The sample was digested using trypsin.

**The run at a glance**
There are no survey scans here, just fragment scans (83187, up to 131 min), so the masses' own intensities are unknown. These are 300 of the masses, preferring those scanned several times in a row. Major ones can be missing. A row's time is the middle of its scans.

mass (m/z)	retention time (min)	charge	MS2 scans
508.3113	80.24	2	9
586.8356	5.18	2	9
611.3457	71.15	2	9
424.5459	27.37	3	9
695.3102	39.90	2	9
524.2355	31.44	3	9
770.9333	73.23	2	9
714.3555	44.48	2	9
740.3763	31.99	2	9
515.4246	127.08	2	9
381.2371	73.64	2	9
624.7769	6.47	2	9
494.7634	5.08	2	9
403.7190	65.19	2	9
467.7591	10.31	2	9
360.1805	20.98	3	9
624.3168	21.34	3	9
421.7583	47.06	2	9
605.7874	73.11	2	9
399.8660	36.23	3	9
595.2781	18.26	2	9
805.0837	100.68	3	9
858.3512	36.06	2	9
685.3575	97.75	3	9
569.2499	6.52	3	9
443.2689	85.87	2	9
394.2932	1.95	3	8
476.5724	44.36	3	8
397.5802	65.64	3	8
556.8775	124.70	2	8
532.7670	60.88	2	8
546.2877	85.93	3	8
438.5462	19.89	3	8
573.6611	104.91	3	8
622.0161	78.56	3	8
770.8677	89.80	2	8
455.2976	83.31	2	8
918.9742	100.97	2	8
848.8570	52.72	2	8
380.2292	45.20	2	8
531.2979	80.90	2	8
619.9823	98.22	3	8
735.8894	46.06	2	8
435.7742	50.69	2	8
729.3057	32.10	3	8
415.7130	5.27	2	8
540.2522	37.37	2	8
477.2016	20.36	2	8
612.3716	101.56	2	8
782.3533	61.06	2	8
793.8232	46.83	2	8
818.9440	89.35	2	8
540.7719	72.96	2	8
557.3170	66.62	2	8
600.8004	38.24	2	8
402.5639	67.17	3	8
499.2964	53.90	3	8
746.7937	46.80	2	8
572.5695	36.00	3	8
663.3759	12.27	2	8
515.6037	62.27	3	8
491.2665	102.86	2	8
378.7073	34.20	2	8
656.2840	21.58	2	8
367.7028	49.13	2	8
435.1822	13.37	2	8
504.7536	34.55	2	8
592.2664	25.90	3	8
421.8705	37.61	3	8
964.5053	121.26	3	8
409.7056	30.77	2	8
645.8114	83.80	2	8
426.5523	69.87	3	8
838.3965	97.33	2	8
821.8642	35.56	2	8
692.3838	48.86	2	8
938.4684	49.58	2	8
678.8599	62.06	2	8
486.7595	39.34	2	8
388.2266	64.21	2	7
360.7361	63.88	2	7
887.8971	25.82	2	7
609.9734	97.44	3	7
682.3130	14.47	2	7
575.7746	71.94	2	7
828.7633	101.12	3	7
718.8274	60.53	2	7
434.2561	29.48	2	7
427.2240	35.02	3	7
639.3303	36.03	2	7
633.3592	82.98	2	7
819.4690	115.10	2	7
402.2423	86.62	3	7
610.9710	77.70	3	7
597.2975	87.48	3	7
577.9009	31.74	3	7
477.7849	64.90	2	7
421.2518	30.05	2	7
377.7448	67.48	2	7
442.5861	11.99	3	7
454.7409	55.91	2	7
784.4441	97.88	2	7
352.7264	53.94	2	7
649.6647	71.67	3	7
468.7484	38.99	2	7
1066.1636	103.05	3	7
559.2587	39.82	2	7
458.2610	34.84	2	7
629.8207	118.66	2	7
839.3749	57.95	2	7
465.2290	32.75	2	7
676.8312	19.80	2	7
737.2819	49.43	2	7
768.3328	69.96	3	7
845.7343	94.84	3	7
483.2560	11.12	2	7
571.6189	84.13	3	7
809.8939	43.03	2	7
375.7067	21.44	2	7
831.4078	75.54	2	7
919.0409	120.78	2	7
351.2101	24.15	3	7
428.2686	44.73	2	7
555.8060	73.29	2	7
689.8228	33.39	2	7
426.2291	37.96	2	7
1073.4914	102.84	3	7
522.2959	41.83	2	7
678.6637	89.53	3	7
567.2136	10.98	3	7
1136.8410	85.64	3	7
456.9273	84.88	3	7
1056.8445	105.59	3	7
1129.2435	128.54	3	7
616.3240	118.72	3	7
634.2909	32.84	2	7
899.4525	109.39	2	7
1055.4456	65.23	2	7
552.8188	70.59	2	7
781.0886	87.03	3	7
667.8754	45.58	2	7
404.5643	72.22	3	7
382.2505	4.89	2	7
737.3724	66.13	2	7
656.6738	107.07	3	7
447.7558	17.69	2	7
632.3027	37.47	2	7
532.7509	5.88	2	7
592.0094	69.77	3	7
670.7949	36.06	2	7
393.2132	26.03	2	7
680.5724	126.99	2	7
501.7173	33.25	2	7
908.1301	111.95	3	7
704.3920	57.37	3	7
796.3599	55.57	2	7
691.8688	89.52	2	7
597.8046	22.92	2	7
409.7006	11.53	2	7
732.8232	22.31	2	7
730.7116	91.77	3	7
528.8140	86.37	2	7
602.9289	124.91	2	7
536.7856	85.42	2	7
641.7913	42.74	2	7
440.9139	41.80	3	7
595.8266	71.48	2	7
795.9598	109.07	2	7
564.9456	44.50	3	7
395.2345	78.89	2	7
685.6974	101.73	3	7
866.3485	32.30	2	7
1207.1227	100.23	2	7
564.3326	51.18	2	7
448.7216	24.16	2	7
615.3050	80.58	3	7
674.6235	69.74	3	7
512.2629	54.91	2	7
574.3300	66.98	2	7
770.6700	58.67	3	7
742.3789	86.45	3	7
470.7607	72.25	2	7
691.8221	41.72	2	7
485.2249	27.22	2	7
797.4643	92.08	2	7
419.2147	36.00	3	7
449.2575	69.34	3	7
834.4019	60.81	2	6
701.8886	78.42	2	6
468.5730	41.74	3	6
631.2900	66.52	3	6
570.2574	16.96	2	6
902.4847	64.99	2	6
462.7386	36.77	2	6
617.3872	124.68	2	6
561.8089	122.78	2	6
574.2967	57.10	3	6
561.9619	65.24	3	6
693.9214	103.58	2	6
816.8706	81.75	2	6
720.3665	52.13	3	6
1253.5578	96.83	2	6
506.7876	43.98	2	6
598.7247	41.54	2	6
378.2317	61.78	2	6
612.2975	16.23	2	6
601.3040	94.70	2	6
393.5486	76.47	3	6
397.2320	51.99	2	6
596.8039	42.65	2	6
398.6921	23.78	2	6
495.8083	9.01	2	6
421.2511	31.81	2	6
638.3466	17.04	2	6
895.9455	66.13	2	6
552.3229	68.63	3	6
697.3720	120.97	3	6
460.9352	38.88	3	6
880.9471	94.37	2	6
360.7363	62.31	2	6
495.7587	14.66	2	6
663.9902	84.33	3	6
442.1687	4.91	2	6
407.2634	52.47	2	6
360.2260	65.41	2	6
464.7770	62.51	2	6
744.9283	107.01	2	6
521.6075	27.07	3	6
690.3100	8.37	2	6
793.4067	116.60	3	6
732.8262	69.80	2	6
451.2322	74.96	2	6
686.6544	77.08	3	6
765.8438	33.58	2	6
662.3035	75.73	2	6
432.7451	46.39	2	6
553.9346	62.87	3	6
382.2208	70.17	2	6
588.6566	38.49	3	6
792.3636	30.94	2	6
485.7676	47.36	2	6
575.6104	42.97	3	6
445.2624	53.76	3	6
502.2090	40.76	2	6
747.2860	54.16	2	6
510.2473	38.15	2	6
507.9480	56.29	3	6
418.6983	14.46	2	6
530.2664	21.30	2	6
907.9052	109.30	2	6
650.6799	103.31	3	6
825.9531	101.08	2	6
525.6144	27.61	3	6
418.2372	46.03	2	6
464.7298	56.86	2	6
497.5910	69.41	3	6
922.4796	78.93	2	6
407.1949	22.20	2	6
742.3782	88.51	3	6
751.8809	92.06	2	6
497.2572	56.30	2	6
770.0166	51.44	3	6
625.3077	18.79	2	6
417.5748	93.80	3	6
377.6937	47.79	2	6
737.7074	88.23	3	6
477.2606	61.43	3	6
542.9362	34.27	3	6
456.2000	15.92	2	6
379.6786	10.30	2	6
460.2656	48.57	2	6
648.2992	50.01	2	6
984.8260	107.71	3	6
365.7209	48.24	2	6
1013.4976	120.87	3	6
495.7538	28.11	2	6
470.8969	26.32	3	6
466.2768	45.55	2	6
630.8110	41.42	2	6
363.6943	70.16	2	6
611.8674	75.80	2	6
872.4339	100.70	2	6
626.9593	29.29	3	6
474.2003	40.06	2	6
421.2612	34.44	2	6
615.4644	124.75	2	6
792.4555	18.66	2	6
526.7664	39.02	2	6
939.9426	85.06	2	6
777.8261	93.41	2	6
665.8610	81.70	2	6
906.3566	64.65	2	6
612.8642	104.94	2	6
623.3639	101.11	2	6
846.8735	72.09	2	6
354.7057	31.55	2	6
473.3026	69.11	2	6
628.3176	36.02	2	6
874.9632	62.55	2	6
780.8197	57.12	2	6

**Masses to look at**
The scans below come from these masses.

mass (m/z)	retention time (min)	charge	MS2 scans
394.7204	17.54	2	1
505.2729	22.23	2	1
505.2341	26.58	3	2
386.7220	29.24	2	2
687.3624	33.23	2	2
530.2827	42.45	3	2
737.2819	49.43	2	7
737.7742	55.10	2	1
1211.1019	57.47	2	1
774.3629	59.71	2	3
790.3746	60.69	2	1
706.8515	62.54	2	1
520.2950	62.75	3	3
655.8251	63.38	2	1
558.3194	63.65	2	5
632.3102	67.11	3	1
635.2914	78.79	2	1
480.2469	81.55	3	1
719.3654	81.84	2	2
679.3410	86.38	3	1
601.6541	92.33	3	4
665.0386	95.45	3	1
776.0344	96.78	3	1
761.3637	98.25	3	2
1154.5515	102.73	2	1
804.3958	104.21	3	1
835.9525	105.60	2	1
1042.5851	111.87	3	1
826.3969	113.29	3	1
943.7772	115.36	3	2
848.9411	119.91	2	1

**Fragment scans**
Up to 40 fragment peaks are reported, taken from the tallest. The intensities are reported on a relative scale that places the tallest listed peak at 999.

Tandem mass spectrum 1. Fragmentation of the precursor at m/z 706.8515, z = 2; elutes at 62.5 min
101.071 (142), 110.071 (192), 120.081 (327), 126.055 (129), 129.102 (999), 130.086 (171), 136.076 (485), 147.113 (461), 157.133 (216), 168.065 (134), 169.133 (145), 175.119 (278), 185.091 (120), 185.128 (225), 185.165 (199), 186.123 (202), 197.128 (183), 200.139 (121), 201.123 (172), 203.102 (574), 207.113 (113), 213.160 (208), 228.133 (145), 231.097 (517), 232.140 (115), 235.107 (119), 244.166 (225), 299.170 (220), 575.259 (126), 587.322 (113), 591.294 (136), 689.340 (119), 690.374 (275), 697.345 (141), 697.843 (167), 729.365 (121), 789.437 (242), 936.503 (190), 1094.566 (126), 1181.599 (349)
Rank 1: TESGTFVVEDTVK at M+1, probability 99%
Fragment matches:
147.11  y1+
591.29  y5+
690.37  y6+
789.44  y7+
936.50  y8+
1094.57  y10+
1181.60  y11+
231.10  b2+
129.10  y1-H2O+
130.09  y1-NH3+
203.10  a2+
697.35  parent-H2O++
697.84  parent-NH3++
120.08  immonium F

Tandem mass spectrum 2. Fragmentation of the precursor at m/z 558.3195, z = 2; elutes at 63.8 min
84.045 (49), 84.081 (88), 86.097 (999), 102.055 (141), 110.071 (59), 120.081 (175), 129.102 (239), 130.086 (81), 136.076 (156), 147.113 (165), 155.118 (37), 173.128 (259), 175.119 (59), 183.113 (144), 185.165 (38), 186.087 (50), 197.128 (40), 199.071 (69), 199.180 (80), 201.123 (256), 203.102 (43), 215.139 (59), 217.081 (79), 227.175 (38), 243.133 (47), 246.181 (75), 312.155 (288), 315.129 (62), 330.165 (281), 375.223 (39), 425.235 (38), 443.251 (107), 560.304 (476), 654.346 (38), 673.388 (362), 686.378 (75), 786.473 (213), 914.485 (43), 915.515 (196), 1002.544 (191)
Rank 1: LSELLGQEVK, probability 99%
Fragment matches:
147.11  y1+
246.18  y2+
375.22  y3+
560.30  y5+
673.39  y6+
786.47  y7+
915.52  y8+
1002.54  y9+
201.12  b2+
330.17  b3+
443.25  b4+
129.10  y1-H2O+
130.09  y1-NH3+
183.11  b2-H2O+
312.16  b3-H2O+
425.24  b4-H2O+
173.13  a2+
186.09  internal GQ
199.07  internal SE-H2O
199.18  internal LL-CO
215.14  internal EL-CO
217.08  internal SE
227.18  internal LL
243.13  internal EL
315.13  internal GQE
84.05  immonium E-H2O
84.08  immonium K-NH3
86.10  immonium L/I
102.06  immonium E

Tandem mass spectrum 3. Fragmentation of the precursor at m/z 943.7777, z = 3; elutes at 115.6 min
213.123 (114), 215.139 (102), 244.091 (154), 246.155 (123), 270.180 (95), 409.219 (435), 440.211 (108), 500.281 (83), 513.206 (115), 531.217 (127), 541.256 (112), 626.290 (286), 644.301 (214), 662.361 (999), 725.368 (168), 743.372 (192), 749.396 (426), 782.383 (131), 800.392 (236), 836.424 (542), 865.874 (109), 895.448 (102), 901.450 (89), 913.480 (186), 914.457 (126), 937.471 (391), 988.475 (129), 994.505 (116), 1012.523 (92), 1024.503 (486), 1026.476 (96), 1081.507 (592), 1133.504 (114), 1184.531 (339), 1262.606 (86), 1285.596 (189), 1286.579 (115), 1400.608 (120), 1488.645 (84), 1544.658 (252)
Rank 1: DGAWTLVGIVSWGSDTC[Carbamidomethyl]STSSPGVYAR, probability 99%
Fragment matches:
246.16  y2+
409.22  y3+
662.36  y6+
749.40  y7+
836.42  y8+
937.47  y9+
1024.50  y10+
1184.53  y11+
1285.60  y12+
1400.61  y13+
1544.66  y15+
865.87  y16++
244.09  b3+
531.22  b5+
644.30  b6+
743.37  b7+
800.39  b8+
913.48  b9+
513.21  b5-H2O+
626.29  b6-H2O+
725.37  b7-H2O+
782.38  b8-H2O+
215.14  internal TL
270.18  internal LVG

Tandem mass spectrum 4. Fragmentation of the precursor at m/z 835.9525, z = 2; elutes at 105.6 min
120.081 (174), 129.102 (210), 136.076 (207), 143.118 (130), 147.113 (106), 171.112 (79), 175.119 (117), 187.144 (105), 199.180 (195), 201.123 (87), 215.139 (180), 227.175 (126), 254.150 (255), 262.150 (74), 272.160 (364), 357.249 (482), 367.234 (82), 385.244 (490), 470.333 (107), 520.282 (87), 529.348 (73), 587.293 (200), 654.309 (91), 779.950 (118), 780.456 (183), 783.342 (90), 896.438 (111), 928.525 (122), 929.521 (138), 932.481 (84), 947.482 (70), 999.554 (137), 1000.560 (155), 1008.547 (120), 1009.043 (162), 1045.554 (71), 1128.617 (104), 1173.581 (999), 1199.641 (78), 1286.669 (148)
Rank 1: LTGIIPEDQAIELMK, probability 95%
Fragment matches:
147.11  y1+
520.28  y4+
947.48  y8+
1173.58  y10+
587.29  y10++
1286.67  y11+
215.14  b2+
272.16  b3+
385.24  b4+
129.10  y1-H2O+
254.15  b3-H2O+
367.23  b4-H2O+
187.14  a2+
357.25  a4+
143.12  internal GI-CO
171.11  internal GI
199.18  internal II-CO
227.18  internal II
654.31  internal PEDQAI

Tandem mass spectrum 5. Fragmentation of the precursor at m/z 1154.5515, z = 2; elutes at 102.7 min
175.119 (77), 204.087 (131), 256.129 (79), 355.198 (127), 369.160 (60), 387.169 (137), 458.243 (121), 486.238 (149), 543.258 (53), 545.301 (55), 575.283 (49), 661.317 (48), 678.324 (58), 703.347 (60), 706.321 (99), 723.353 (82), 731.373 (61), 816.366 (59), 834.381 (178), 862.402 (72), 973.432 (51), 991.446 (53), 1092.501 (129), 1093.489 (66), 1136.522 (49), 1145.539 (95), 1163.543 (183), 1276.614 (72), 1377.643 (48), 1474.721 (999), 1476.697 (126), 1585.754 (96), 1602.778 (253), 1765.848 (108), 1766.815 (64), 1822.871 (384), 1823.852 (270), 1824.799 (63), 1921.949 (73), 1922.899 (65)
Rank 1: MPSAVGYQPTLATEMGELQER, probability 99%
Fragment matches:
175.12  y1+
545.30  y4+
731.37  y6+
862.40  y7+
991.45  y8+
1092.50  y9+
1163.54  y10+
1276.61  y11+
1377.64  y12+
1474.72  y13+
1602.78  y14+
1765.85  y15+
1822.87  y16+
1921.95  y17+
387.17  b4+
486.24  b5+
543.26  b6+
706.32  b7+
834.38  b8+
973.43  y8-H2O+
1585.75  y14-NH3+
369.16  b4-H2O+
816.37  b8-H2O+
458.24  a5+
678.32  a7+
1145.54  parent-H2O++
256.13  internal PSA
355.20  internal PSAV
575.28  internal PSAVGY

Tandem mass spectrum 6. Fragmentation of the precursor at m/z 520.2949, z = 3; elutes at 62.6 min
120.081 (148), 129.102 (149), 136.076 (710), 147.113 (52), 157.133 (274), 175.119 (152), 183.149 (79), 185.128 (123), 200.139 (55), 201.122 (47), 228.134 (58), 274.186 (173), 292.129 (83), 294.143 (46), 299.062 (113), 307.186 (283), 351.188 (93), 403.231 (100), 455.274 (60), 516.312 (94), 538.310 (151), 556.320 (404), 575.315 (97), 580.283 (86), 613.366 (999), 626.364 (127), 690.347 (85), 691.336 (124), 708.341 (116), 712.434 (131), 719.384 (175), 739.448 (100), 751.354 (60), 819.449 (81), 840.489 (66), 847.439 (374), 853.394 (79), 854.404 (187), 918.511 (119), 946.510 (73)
Rank 1: RIGGATYQVPIEVR, probability 99%
Fragment matches:
175.12  y1+
274.19  y2+
403.23  y3+
516.31  y4+
613.37  y5+
307.19  y5++
712.43  y6+
840.49  y7+
455.27  b5+
556.32  b6+
719.38  b7+
847.44  b8+
946.51  b9+
538.31  b6-H2O+
351.19  b7-H2O++
819.45  a8+
918.51  a9+
200.14  internal QV-CO
228.13  internal QV
292.13  internal YQ
136.08  immonium Y

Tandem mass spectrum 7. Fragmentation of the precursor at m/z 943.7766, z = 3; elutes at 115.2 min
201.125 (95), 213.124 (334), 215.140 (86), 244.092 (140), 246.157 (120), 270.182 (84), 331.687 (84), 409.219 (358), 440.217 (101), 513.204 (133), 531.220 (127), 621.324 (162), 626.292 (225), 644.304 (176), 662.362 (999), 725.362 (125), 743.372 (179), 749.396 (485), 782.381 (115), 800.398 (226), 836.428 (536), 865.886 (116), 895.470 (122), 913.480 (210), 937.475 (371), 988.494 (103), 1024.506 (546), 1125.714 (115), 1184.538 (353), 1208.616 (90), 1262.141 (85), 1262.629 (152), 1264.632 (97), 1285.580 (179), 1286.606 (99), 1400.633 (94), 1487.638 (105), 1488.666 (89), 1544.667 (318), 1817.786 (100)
The same precursor as scan 3 and at about the same time. Shared peaks include that scan's y7+, y8+, y9+, y10+, y11+, y12+, y15+ and y16++.
Rank 1: DGAWTLVGIVSWGSDTC[Carbamidomethyl]STSSPGVYAR, probability 99%
Fragment matches:
246.16  y2+
409.22  y3+
662.36  y6+
331.69  y6++
749.40  y7+
836.43  y8+
937.48  y9+
1024.51  y10+
1184.54  y11+
1285.58  y12+
1487.64  y14+
1544.67  y15+
865.89  y16++
1817.79  y17+
244.09  b3+
531.22  b5+
644.30  b6+
743.37  b7+
800.40  b8+
913.48  b9+
626.29  b6-H2O+
725.36  b7-H2O+
782.38  b8-H2O+
895.47  b9-H2O+
215.14  internal TL
270.18  internal LVG

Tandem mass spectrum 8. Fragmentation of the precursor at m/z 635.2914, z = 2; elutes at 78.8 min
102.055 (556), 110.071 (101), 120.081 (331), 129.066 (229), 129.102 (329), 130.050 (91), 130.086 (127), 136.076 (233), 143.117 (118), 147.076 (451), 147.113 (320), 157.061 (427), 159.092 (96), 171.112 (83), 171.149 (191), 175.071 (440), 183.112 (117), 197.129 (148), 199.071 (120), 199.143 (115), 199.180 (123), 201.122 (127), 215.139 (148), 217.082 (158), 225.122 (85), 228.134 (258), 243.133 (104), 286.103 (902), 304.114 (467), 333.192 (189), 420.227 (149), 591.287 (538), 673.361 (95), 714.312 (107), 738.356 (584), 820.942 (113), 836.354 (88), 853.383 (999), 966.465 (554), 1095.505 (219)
Rank 1: SSELDFGNSWK, probability 99%
Fragment matches:
147.11  y1+
333.19  y2+
420.23  y3+
591.29  y5+
738.36  y6+
853.38  y7+
966.47  y8+
1095.51  y9+
175.07  b2+
304.11  b3+
129.10  y1-H2O+
130.09  y1-NH3+
836.35  y7-NH3+
157.06  b2-H2O+
286.10  b3-H2O+
147.08  a2+
199.07  internal SE-H2O
215.14  internal EL-CO
217.08  internal SE
225.12  internal EL-H2O
243.13  internal EL
102.06  immonium E
120.08  immonium F
159.09  immonium W

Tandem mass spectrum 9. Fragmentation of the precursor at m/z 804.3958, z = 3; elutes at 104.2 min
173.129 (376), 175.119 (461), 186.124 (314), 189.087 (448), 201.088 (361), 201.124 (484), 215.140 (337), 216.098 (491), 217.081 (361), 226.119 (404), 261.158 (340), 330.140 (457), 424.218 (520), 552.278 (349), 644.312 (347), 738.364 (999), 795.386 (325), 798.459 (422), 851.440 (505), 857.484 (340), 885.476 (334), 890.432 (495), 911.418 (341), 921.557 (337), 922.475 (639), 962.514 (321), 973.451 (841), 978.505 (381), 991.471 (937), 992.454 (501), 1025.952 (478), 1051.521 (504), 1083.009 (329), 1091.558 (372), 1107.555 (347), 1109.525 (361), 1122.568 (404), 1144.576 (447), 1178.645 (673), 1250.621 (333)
Rank 1: KAFDELGETPAGAAEAIWQYNK at M+2, probability 99%
Fragment matches:
261.16  y2+
424.22  y3+
552.28  y4+
738.36  y5+
851.44  y6+
922.48  y7+
1051.52  y8+
1122.57  y9+
1250.62  y11+
890.43  b8+
991.47  b9+
644.31  b13++
973.45  b9-H2O+
201.09  internal AE
226.12  internal PAG

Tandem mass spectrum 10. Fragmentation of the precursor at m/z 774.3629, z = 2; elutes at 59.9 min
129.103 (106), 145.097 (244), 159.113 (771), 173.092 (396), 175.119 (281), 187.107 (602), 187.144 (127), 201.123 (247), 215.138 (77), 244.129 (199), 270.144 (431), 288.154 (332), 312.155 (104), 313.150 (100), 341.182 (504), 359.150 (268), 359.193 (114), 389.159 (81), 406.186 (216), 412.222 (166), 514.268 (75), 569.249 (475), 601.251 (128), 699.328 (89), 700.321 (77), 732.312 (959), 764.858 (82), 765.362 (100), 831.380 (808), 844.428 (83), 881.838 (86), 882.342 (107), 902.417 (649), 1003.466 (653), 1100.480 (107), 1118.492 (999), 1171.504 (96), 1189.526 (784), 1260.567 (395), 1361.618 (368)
Rank 1: SVTAADTAVYYC[Carbamidomethyl]AR, probability 99%
Fragment matches:
175.12  y1+
406.19  y3+
569.25  y4+
732.31  y5+
831.38  y6+
902.42  y7+
1003.47  y8+
1118.49  y9+
1189.53  y10+
1260.57  y11+
1361.62  y12+
187.11  b2+
288.15  b3+
359.19  b4+
389.16  y3-NH3+
1100.48  y9-H2O+
270.14  b3-H2O+
341.18  b4-H2O+
412.22  b5-H2O+
699.33  b8-H2O+
159.11  a2+
765.36  parent-H2O++
145.10  internal TA-CO
173.09  internal TA
201.12  internal VT
244.13  internal TAA

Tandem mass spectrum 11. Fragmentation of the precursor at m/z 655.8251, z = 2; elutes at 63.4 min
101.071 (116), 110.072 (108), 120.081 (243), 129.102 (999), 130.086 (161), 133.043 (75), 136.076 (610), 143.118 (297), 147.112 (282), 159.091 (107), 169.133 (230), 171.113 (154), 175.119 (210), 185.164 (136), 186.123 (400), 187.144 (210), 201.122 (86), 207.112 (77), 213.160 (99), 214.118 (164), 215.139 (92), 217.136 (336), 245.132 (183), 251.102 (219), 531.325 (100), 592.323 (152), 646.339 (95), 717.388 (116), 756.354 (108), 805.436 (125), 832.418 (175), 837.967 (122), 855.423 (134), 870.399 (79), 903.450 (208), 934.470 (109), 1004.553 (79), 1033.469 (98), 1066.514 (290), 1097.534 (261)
Rank 1: NVYENVAFAQR, probability 98%
Fragment matches:
175.12  y1+
592.32  y5+
805.44  y7+
934.47  y8+
1097.53  y9+
214.12  b2+
186.12  a2+
101.07  immonium Q
120.08  immonium F
136.08  immonium Y

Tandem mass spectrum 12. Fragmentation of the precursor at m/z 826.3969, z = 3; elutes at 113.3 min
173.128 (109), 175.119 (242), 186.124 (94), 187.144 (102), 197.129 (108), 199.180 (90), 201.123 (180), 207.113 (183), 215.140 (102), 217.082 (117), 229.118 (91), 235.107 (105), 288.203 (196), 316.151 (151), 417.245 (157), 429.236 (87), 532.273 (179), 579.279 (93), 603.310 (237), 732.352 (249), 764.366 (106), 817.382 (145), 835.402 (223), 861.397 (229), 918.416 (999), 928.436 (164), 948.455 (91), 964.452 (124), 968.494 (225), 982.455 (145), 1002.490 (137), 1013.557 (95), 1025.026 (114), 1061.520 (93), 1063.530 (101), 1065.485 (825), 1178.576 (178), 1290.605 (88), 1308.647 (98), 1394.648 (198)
Rank 1: AYSSAVGAGAFVSEIFGEEADELR at M+2, probability 99%
Fragment matches:
175.12  y1+
288.20  y2+
417.25  y3+
532.27  y4+
603.31  y5+
732.35  y6+
861.40  y7+
918.42  y8+
1065.49  y9+
1178.58  y10+
1394.65  y12+
235.11  b2+
579.28  b6+
764.37  b9+
835.40  b10+
982.46  b11+
817.38  b10-H2O+
964.45  b11-H2O+
1063.53  b12-H2O+
207.11  a2+
217.08  internal SE
316.15  internal VSE
429.24  internal VSEI

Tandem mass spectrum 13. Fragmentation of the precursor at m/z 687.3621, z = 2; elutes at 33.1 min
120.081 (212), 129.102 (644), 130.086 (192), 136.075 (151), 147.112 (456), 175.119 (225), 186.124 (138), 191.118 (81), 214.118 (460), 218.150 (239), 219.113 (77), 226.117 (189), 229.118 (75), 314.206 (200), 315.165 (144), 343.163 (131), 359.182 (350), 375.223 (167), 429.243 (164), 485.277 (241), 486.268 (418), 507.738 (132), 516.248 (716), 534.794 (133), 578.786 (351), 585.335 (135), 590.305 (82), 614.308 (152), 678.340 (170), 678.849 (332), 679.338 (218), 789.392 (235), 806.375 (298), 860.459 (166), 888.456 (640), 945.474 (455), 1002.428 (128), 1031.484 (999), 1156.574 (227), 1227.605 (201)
Rank 1: unidentified

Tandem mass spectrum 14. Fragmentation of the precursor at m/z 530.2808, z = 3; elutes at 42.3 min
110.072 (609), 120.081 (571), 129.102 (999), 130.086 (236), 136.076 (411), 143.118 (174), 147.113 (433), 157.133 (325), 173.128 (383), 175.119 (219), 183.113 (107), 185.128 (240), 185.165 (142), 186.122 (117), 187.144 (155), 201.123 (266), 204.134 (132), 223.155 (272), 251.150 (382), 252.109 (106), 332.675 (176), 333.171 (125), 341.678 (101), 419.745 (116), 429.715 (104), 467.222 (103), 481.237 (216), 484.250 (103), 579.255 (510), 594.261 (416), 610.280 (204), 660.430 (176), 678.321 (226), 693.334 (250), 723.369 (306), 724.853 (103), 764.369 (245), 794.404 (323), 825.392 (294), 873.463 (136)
Rank 1: HLTDKSLALEYNGK, probability 99%
Fragment matches:
147.11  y1+
204.13  y2+
481.24  y4+
610.28  y5+
723.37  y6+
794.40  y7+
251.15  b2+
467.22  b4+
341.68  b6++
129.10  y1-H2O+
130.09  y1-NH3+
186.12  y2-H2O+
332.68  b6-H2O++
223.16  a2+
110.07  immonium H
136.08  immonium Y

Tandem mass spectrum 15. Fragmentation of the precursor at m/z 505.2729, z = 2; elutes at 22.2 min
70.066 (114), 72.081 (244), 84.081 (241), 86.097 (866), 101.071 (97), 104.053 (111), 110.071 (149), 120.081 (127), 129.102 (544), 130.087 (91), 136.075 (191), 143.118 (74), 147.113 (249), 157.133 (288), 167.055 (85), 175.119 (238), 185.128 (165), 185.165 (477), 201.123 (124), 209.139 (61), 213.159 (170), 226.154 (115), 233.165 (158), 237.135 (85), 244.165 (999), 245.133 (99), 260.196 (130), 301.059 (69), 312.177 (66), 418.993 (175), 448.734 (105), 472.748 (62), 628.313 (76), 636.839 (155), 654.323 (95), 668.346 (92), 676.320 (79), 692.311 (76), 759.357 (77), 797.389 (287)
Rank 1: IVENLEHR, probability 99%
Fragment matches:
175.12  y1+
312.18  y2+
668.35  y5+
797.39  y6+
448.73  y7++
213.16  b2+
185.17  a2+
72.08  immonium V
86.10  immonium L/I
110.07  immonium H

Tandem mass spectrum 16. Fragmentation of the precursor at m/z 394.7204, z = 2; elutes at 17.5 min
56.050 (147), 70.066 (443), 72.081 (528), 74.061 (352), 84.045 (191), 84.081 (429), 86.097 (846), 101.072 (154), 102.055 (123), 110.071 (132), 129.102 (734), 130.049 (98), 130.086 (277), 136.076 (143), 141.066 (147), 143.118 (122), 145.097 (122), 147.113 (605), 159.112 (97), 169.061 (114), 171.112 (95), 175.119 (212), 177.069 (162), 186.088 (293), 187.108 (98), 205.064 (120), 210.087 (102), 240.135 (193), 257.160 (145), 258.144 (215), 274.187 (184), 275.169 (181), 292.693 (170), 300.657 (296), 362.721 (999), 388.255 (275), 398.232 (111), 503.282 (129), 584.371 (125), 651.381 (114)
Rank 1: M[Oxidation]GPVIQK, probability 99%
Fragment matches:
147.11  y1+
275.17  y2+
388.26  y3+
584.37  y5+
292.69  y5++
205.06  b2+
129.10  y1-H2O+
130.09  y1-NH3+
257.16  y2-H2O+
258.14  y2-NH3+
141.07  b2-CH4SO+
177.07  a2+
362.72  parent-CH4SO++
70.07  immonium P
72.08  immonium V
84.05  immonium Q-NH3
84.08  immonium K-NH3
86.10  immonium L/I
101.07  immonium Q

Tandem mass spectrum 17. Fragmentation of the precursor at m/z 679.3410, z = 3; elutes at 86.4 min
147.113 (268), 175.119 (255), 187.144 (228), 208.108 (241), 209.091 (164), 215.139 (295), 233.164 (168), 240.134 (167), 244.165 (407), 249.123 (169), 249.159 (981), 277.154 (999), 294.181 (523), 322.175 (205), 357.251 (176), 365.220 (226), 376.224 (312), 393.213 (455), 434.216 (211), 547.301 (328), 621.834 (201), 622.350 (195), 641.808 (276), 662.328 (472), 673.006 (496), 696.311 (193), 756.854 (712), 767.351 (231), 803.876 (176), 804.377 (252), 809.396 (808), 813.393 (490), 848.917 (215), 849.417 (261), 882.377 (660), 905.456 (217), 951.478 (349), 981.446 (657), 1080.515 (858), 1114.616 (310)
Rank 1: no confident match

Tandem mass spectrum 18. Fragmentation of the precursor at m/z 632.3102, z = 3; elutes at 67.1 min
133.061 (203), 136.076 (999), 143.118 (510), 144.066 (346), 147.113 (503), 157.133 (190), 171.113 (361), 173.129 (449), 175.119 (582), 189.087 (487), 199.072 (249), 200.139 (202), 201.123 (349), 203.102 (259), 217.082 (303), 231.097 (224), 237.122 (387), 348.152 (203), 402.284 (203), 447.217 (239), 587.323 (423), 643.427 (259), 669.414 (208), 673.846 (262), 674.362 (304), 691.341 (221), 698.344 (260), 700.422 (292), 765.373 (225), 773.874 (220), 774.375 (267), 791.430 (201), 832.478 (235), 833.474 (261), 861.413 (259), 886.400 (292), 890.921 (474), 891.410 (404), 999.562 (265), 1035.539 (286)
Rank 1: IGDDFSNDC[Carbamidomethyl]NIQIVKR at M+1, probability 90%
Fragment matches:
175.12  y1+
402.28  y3+
643.43  y5+
673.85  y11++
890.92  y15++
171.11  b2+
143.12  a2+

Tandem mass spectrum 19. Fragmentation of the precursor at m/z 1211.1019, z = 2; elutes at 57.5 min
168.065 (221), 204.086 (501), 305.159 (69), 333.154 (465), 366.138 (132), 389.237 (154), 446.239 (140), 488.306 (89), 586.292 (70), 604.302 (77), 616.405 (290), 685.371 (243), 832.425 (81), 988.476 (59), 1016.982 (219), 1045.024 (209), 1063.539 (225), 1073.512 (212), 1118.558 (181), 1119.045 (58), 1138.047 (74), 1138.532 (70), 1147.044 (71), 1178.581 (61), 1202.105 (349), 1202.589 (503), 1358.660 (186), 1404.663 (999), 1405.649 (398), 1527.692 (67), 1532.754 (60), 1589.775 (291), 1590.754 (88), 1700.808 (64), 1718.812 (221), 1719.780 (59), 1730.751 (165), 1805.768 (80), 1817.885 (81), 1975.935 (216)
Rank 1: NAFIGTVEGKPEDTAC[Carbamidomethyl]DKVIEK, probability 99%
Fragment matches:
389.24  y3+
488.31  y4+
616.41  y5+
1063.54  y9+
1178.58  y10+
1404.66  y12+
1532.75  y13+
1589.78  y14+
1718.81  y15+
1817.89  y16+
1975.94  y18+
988.48  y18++
1045.02  y19++
1118.56  y20++
333.15  b3+
446.24  b4+
604.30  b6+
832.43  b8+
1358.66  b13+
1805.77  b17+
1016.98  b19++
1073.51  b20++
1138.05  b21++
1700.81  y15-H2O+
586.29  b6-H2O+
685.37  b7-H2O+
305.16  a3+
1202.11  parent-H2O++
1202.59  parent-NH3++

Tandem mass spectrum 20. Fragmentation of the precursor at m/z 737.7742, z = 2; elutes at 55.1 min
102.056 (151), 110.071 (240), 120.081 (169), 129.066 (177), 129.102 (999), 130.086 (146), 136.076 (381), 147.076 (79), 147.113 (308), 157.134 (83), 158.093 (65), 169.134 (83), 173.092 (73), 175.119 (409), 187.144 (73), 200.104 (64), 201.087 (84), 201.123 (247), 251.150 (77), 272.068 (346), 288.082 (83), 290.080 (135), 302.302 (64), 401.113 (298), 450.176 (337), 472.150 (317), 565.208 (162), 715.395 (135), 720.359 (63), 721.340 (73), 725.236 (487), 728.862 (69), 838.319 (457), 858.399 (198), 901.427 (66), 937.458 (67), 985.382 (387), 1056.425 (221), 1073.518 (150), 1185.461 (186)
Rank 1: EC[Carbamidomethyl]EAFIC[Carbamidomethyl]N[Deamidated]C[Carbamidomethyl]DR, probability 99%
Fragment matches:
175.12  y1+
450.18  y3+
565.21  y4+
725.24  y5+
838.32  y6+
985.38  y7+
1056.43  y8+
1185.46  y9+
290.08  b2+
158.09  y1-NH3+
272.07  b2-H2O+
401.11  b3-H2O+
472.15  b4-H2O+
102.06  a1+
173.09  internal EA-CO
201.09  internal EA
120.08  immonium F

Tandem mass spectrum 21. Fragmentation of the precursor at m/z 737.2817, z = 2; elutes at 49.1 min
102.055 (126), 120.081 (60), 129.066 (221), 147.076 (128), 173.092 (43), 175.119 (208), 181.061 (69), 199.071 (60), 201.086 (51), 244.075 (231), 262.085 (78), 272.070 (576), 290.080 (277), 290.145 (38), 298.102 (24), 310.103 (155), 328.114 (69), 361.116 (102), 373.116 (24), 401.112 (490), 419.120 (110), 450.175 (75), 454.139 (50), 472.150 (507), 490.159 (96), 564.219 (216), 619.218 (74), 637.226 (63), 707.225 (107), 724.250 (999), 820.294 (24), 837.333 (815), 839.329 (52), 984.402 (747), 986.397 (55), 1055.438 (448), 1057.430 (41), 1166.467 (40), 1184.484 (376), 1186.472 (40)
Against scan 20, this peptide measures about 0.98 Da lighter. Recurring here: that scan's b2+, y1+ and y3+. Shifted by that mass: scan 20's y4+ to 564.22, y5+ to 724.25, y6+ to 837.33, y7+ to 984.40, y8+ to 1055.44.
Rank 1: EC[Carbamidomethyl]EAFIC[Carbamidomethyl]NC[Carbamidomethyl]DR, probability 99%
Fragment matches:
175.12  y1+
290.15  y2+
450.18  y3+
564.22  y4+
724.25  y5+
837.33  y6+
984.40  y7+
1055.44  y8+
1184.48  y9+
290.08  b2+
419.12  b3+
490.16  b4+
637.23  b5+
707.23  y5-NH3+
1166.47  y9-H2O+
272.07  b2-H2O+
401.11  b3-H2O+
472.15  b4-H2O+
619.22  b5-H2O+
102.06  a1+
262.09  a2+
173.09  internal EA-CO
201.09  internal EA
361.12  internal C[Carbamidomethyl]EA
120.08  immonium F

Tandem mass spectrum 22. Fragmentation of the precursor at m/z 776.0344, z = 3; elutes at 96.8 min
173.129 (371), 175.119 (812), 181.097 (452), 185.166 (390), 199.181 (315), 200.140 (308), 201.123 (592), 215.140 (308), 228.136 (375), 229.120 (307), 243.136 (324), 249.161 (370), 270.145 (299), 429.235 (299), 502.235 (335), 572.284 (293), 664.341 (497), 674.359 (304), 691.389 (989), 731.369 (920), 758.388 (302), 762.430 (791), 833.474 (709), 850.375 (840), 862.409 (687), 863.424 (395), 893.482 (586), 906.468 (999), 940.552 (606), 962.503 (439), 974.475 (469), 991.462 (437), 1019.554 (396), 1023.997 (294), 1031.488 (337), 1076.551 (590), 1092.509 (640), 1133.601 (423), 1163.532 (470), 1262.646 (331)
Rank 1: M[Oxidation]PSAVGYQPTLATEMGELQER at M+2, probability 80%; alternatively MP[Oxidation]SAVGYQPTLATEMGELQER at M+2, probability 5%
Fragment matches for the leading candidate:
175.12  y1+
674.36  y5+
731.37  y6+
862.41  y7+
991.46  y8+
1092.51  y9+
1163.53  y10+
502.24  b5+
850.38  b8+
1031.49  y19-H2O++
181.10  b2-CH4SO+
228.14  internal AVG

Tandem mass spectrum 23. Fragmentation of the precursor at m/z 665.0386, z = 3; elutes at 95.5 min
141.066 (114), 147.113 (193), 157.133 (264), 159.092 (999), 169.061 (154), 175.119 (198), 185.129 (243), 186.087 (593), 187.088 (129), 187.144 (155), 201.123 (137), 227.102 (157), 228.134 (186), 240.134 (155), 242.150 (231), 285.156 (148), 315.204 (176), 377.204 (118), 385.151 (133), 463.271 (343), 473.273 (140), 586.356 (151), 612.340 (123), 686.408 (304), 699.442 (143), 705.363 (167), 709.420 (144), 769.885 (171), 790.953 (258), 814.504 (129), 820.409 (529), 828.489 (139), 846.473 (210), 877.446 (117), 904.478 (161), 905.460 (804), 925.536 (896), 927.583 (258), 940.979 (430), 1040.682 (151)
Rank 1: ANVQYYDVILKPVVTE[Methyl]K, probability 20%; alternatively ANVQYYDVILK[Methyl]PVVTEK, probability 5%
Fragment matches for the leading candidate:
147.11  y1+
686.41  y6+
814.50  y7+
927.58  y8+
1040.68  y9+
709.42  y12++
790.95  y13++
186.09  b2+
285.16  b3+
846.47  y14-NH3++
169.06  b2-NH3+
187.09  b2+ isotope

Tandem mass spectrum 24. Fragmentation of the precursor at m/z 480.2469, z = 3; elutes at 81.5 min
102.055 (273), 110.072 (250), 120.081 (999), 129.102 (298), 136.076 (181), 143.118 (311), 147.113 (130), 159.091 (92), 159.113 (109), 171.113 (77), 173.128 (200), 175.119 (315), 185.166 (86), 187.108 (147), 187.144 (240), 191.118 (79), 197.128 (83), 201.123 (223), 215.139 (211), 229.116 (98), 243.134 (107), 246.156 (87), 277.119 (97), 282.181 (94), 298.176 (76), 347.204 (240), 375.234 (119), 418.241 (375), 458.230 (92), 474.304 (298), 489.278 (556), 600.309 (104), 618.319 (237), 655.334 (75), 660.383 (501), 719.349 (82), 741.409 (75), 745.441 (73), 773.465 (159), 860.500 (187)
Rank 1: LTTVEEFEAATAR at M+1, probability 99%
Fragment matches:
175.12  y1+
246.16  y2+
347.20  y3+
418.24  y4+
489.28  y5+
618.32  y6+
215.14  b2+
600.31  y6-H2O+
197.13  b2-H2O+
298.18  b3-H2O+
655.33  b6-H2O+
187.14  a2+
173.13  internal TV-CO
201.12  internal TV
229.12  internal VE
277.12  internal EF
102.06  immonium E
120.08  immonium F

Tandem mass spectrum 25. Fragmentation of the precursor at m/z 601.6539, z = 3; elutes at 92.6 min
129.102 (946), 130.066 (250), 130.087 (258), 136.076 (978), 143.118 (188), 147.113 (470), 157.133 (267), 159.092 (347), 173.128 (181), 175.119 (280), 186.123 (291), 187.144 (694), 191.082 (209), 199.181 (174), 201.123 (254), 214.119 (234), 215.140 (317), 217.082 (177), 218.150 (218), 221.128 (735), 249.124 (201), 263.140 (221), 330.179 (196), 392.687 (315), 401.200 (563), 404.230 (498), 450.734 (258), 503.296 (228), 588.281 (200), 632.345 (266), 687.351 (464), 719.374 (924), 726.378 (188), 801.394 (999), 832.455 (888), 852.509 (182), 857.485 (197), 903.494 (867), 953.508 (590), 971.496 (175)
Rank 1: C[Carbamidomethyl]KELGVNVALSEVWAK, probability 99%
Fragment matches:
147.11  y1+
218.15  y2+
404.23  y3+
503.30  y4+
632.35  y5+
719.37  y6+
832.46  y7+
903.49  y8+
588.28  b5+
687.35  b6+
801.39  b7+
401.20  b7++
450.73  b8++
971.50  b9+
129.10  y1-H2O+
130.09  y1-NH3+
201.12  y2-NH3+
392.69  b7-NH3++
186.12  internal VN-CO
214.12  internal VN
217.08  internal SE
159.09  immonium W

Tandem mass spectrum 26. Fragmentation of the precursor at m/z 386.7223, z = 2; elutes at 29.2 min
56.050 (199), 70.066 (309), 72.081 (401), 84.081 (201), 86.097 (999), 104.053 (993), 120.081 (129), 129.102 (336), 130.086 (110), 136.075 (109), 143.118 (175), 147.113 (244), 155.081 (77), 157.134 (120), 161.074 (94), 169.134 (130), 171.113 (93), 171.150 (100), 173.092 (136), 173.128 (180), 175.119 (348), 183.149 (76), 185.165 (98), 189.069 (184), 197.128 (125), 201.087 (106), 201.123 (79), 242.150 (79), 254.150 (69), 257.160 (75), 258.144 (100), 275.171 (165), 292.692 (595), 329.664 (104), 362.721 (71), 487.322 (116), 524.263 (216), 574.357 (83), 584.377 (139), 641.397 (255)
Against scan 16, this peptide measures about 16.00 Da lighter. Shared peaks include scan 16's y1+, y2+, y5+ and y5++. Shifted by that mass: scan 16's b2+ to 189.07.
Rank 1: MGPVIQK, probability 98%
Fragment matches:
147.11  y1+
275.17  y2+
487.32  y4+
584.38  y5+
292.69  y5++
641.40  y6+
189.07  b2+
129.10  y1-H2O+
130.09  y1-NH3+
257.16  y2-H2O+
258.14  y2-NH3+
161.07  a2+
155.08  internal GP
169.13  internal PV-CO
197.13  internal PV
242.15  internal IQ
254.15  internal GPV
70.07  immonium P
72.08  immonium V
84.08  immonium K-NH3
86.10  immonium L/I
104.05  immonium M

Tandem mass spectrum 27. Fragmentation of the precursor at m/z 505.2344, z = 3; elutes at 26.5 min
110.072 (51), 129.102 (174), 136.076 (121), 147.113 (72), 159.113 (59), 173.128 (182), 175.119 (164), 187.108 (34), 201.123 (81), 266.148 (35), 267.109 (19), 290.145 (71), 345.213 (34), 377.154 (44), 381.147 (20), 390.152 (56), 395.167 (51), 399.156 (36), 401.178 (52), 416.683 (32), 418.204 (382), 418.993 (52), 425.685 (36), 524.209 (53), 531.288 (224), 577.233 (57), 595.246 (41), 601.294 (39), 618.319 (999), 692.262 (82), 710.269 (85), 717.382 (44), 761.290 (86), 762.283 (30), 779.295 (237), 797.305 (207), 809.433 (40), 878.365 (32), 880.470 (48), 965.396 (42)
Rank 1: EQHEADSVSLQDR, probability 99%
Fragment matches:
175.12  y1+
290.15  y2+
418.20  y3+
531.29  y4+
266.15  y4++
618.32  y5+
717.38  y6+
395.17  b3+
524.21  b4+
595.25  b5+
710.27  b6+
797.31  b7+
399.16  b7++
401.18  y3-NH3+
601.29  y5-NH3+
377.15  b3-H2O+
577.23  b5-H2O+
692.26  b6-H2O+
779.30  b7-H2O+
390.15  b7-H2O++
878.37  b8-H2O+
965.40  b9-H2O+
159.11  internal SV-CO
173.13  internal SL-CO
187.11  internal SV
201.12  internal SL
267.11  internal HE
110.07  immonium H

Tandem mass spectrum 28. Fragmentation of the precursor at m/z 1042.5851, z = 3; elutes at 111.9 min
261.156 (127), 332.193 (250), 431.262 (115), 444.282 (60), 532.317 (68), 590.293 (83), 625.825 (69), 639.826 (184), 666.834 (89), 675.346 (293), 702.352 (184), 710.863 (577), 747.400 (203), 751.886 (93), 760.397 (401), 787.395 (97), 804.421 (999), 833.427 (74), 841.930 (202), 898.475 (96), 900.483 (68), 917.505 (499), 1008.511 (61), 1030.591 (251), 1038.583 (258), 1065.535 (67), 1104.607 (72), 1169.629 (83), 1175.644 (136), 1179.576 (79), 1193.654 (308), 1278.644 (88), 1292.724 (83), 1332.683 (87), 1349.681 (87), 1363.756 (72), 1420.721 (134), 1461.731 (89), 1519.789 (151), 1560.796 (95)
Rank 1: no peptide assigned

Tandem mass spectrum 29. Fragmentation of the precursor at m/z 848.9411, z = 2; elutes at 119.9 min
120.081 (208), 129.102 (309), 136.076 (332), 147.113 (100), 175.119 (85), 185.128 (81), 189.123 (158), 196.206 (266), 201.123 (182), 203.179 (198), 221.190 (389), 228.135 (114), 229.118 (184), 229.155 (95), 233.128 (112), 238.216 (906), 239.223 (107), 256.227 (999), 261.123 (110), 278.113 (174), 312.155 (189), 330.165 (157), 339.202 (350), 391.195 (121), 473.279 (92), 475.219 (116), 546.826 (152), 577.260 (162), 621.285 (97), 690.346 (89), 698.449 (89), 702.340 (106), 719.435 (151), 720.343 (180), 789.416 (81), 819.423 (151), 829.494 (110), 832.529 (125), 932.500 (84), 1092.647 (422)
Rank 1: DLTYQVVLGEYNLAV, probability 99%
Fragment matches:
189.12  y2+
229.12  b2+
330.17  b3+
621.29  b5+
819.42  b7+
932.50  b8+
690.35  y6-H2O+
312.16  b3-H2O+
475.22  b4-H2O+
702.34  b6-H2O+
201.12  a2+
391.20  internal YQV
136.08  immonium Y

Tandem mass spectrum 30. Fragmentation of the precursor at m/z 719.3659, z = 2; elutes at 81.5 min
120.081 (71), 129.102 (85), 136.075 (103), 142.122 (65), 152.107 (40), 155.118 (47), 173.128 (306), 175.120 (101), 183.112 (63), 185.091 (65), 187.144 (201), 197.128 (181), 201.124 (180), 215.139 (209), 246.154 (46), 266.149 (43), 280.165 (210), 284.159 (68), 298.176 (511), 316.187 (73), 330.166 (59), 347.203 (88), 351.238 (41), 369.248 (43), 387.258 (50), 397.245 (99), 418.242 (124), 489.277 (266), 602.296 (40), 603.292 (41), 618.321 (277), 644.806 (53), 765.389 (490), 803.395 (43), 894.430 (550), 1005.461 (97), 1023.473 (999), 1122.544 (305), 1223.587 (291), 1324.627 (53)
Rank 1: LTTVEEFEAATAR, probability 99%
Fragment matches:
175.12  y1+
246.15  y2+
347.20  y3+
418.24  y4+
489.28  y5+
618.32  y6+
765.39  y7+
894.43  y8+
1023.47  y9+
1122.54  y10+
1223.59  y11+
1324.63  y12+
215.14  b2+
316.19  b3+
1005.46  y9-H2O+
603.29  y11-H2O++
197.13  b2-H2O+
298.18  b3-H2O+
397.25  b4-H2O+
187.14  a2+
173.13  internal TV-CO
183.11  internal TV-H2O
201.12  internal TV
330.17  internal TVE
120.08  immonium F

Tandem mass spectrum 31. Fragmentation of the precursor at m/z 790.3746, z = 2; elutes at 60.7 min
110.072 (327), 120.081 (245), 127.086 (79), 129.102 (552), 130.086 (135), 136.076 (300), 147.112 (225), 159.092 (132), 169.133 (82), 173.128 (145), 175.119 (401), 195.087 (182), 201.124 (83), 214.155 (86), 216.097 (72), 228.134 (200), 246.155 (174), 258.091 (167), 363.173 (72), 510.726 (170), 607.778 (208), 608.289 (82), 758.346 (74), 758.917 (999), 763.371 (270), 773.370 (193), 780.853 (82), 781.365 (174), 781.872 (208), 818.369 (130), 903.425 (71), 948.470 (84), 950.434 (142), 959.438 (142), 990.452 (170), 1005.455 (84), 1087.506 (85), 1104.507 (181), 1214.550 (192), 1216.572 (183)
Rank 1: GTGFLNSHADEIYR, probability 70%
Fragment matches:
175.12  y1+
903.43  y7+
990.45  y8+
1104.51  y9+
216.10  b3+
363.17  b4+
781.37  parent-H2O++
781.87  parent-NH3++
110.07  immonium H
120.08  immonium F
136.08  immonium Y

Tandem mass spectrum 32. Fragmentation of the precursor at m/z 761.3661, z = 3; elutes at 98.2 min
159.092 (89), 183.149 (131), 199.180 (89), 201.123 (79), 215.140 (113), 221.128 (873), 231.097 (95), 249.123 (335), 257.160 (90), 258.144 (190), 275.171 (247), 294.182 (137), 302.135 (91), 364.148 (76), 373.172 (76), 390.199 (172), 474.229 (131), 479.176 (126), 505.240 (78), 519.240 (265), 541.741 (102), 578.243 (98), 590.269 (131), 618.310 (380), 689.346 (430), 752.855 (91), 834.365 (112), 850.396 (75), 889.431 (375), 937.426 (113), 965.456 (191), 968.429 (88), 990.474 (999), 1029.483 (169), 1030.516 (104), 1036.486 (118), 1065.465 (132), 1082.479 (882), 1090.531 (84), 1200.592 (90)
Rank 1: TFDDVKFDNPLTEAAVEDQK, probability 99%
Fragment matches:
275.17  y2+
390.20  y3+
519.24  y4+
618.31  y5+
689.35  y6+
889.43  y8+
990.47  y9+
249.12  b2+
364.15  b3+
479.18  b4+
578.24  b5+
968.43  b8+
1082.48  b9+
541.74  b9++
590.27  b10++
257.16  y2-H2O+
258.14  y2-NH3+
373.17  y3-NH3+
752.86  b13-H2O++
221.13  a2+
215.14  internal LT
231.10  internal TE
302.14  internal TEA
505.24  internal KFDN

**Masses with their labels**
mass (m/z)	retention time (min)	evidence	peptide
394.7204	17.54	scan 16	M[Oxidation]GPVIQK
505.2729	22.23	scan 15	IVENLEHR
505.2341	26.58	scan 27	EQHEADSVSLQDR
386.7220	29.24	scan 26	MGPVIQK
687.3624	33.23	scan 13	unlabelled
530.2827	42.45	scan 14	HLTDKSLALEYNGK
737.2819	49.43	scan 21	EC[Carbamidomethyl]EAFIC[Carbamidomethyl]NC[Carbamidomethyl]DR
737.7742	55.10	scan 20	EC[Carbamidomethyl]EAFIC[Carbamidomethyl]N[Deamidated]C[Carbamidomethyl]DR
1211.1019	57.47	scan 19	NAFIGTVEGKPEDTAC[Carbamidomethyl]DKVIEK
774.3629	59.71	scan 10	SVTAADTAVYYC[Carbamidomethyl]AR
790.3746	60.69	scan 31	GTGFLNSHADEIYR (uncertain)
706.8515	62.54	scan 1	TESGTFVVEDTVK at M+1
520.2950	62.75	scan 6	RIGGATYQVPIEVR
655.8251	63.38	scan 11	NVYENVAFAQR
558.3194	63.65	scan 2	LSELLGQEVK
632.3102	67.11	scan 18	IGDDFSNDC[Carbamidomethyl]NIQIVKR at M+1
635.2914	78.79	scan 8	SSELDFGNSWK
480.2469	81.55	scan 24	LTTVEEFEAATAR at M+1
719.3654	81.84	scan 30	LTTVEEFEAATAR
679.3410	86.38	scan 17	unlabelled
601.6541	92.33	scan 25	C[Carbamidomethyl]KELGVNVALSEVWAK
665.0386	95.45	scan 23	ANVQYYDVILKPVVTE[Methyl]K (only a guess)
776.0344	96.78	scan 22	M[Oxidation]PSAVGYQPTLATEMGELQER at M+2 (site uncertain)
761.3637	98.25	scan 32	TFDDVKFDNPLTEAAVEDQK
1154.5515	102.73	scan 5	MPSAVGYQPTLATEMGELQER
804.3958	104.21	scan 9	KAFDELGETPAGAAEAIWQYNK at M+2
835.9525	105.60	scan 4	LTGIIPEDQAIELMK
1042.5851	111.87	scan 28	unlabelled
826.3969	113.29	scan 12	AYSSAVGAGAFVSEIFGEEADELR at M+2
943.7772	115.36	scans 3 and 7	DGAWTLVGIVSWGSDTC[Carbamidomethyl]STSSPGVYAR
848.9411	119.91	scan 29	DLTYQVVLGEYNLAV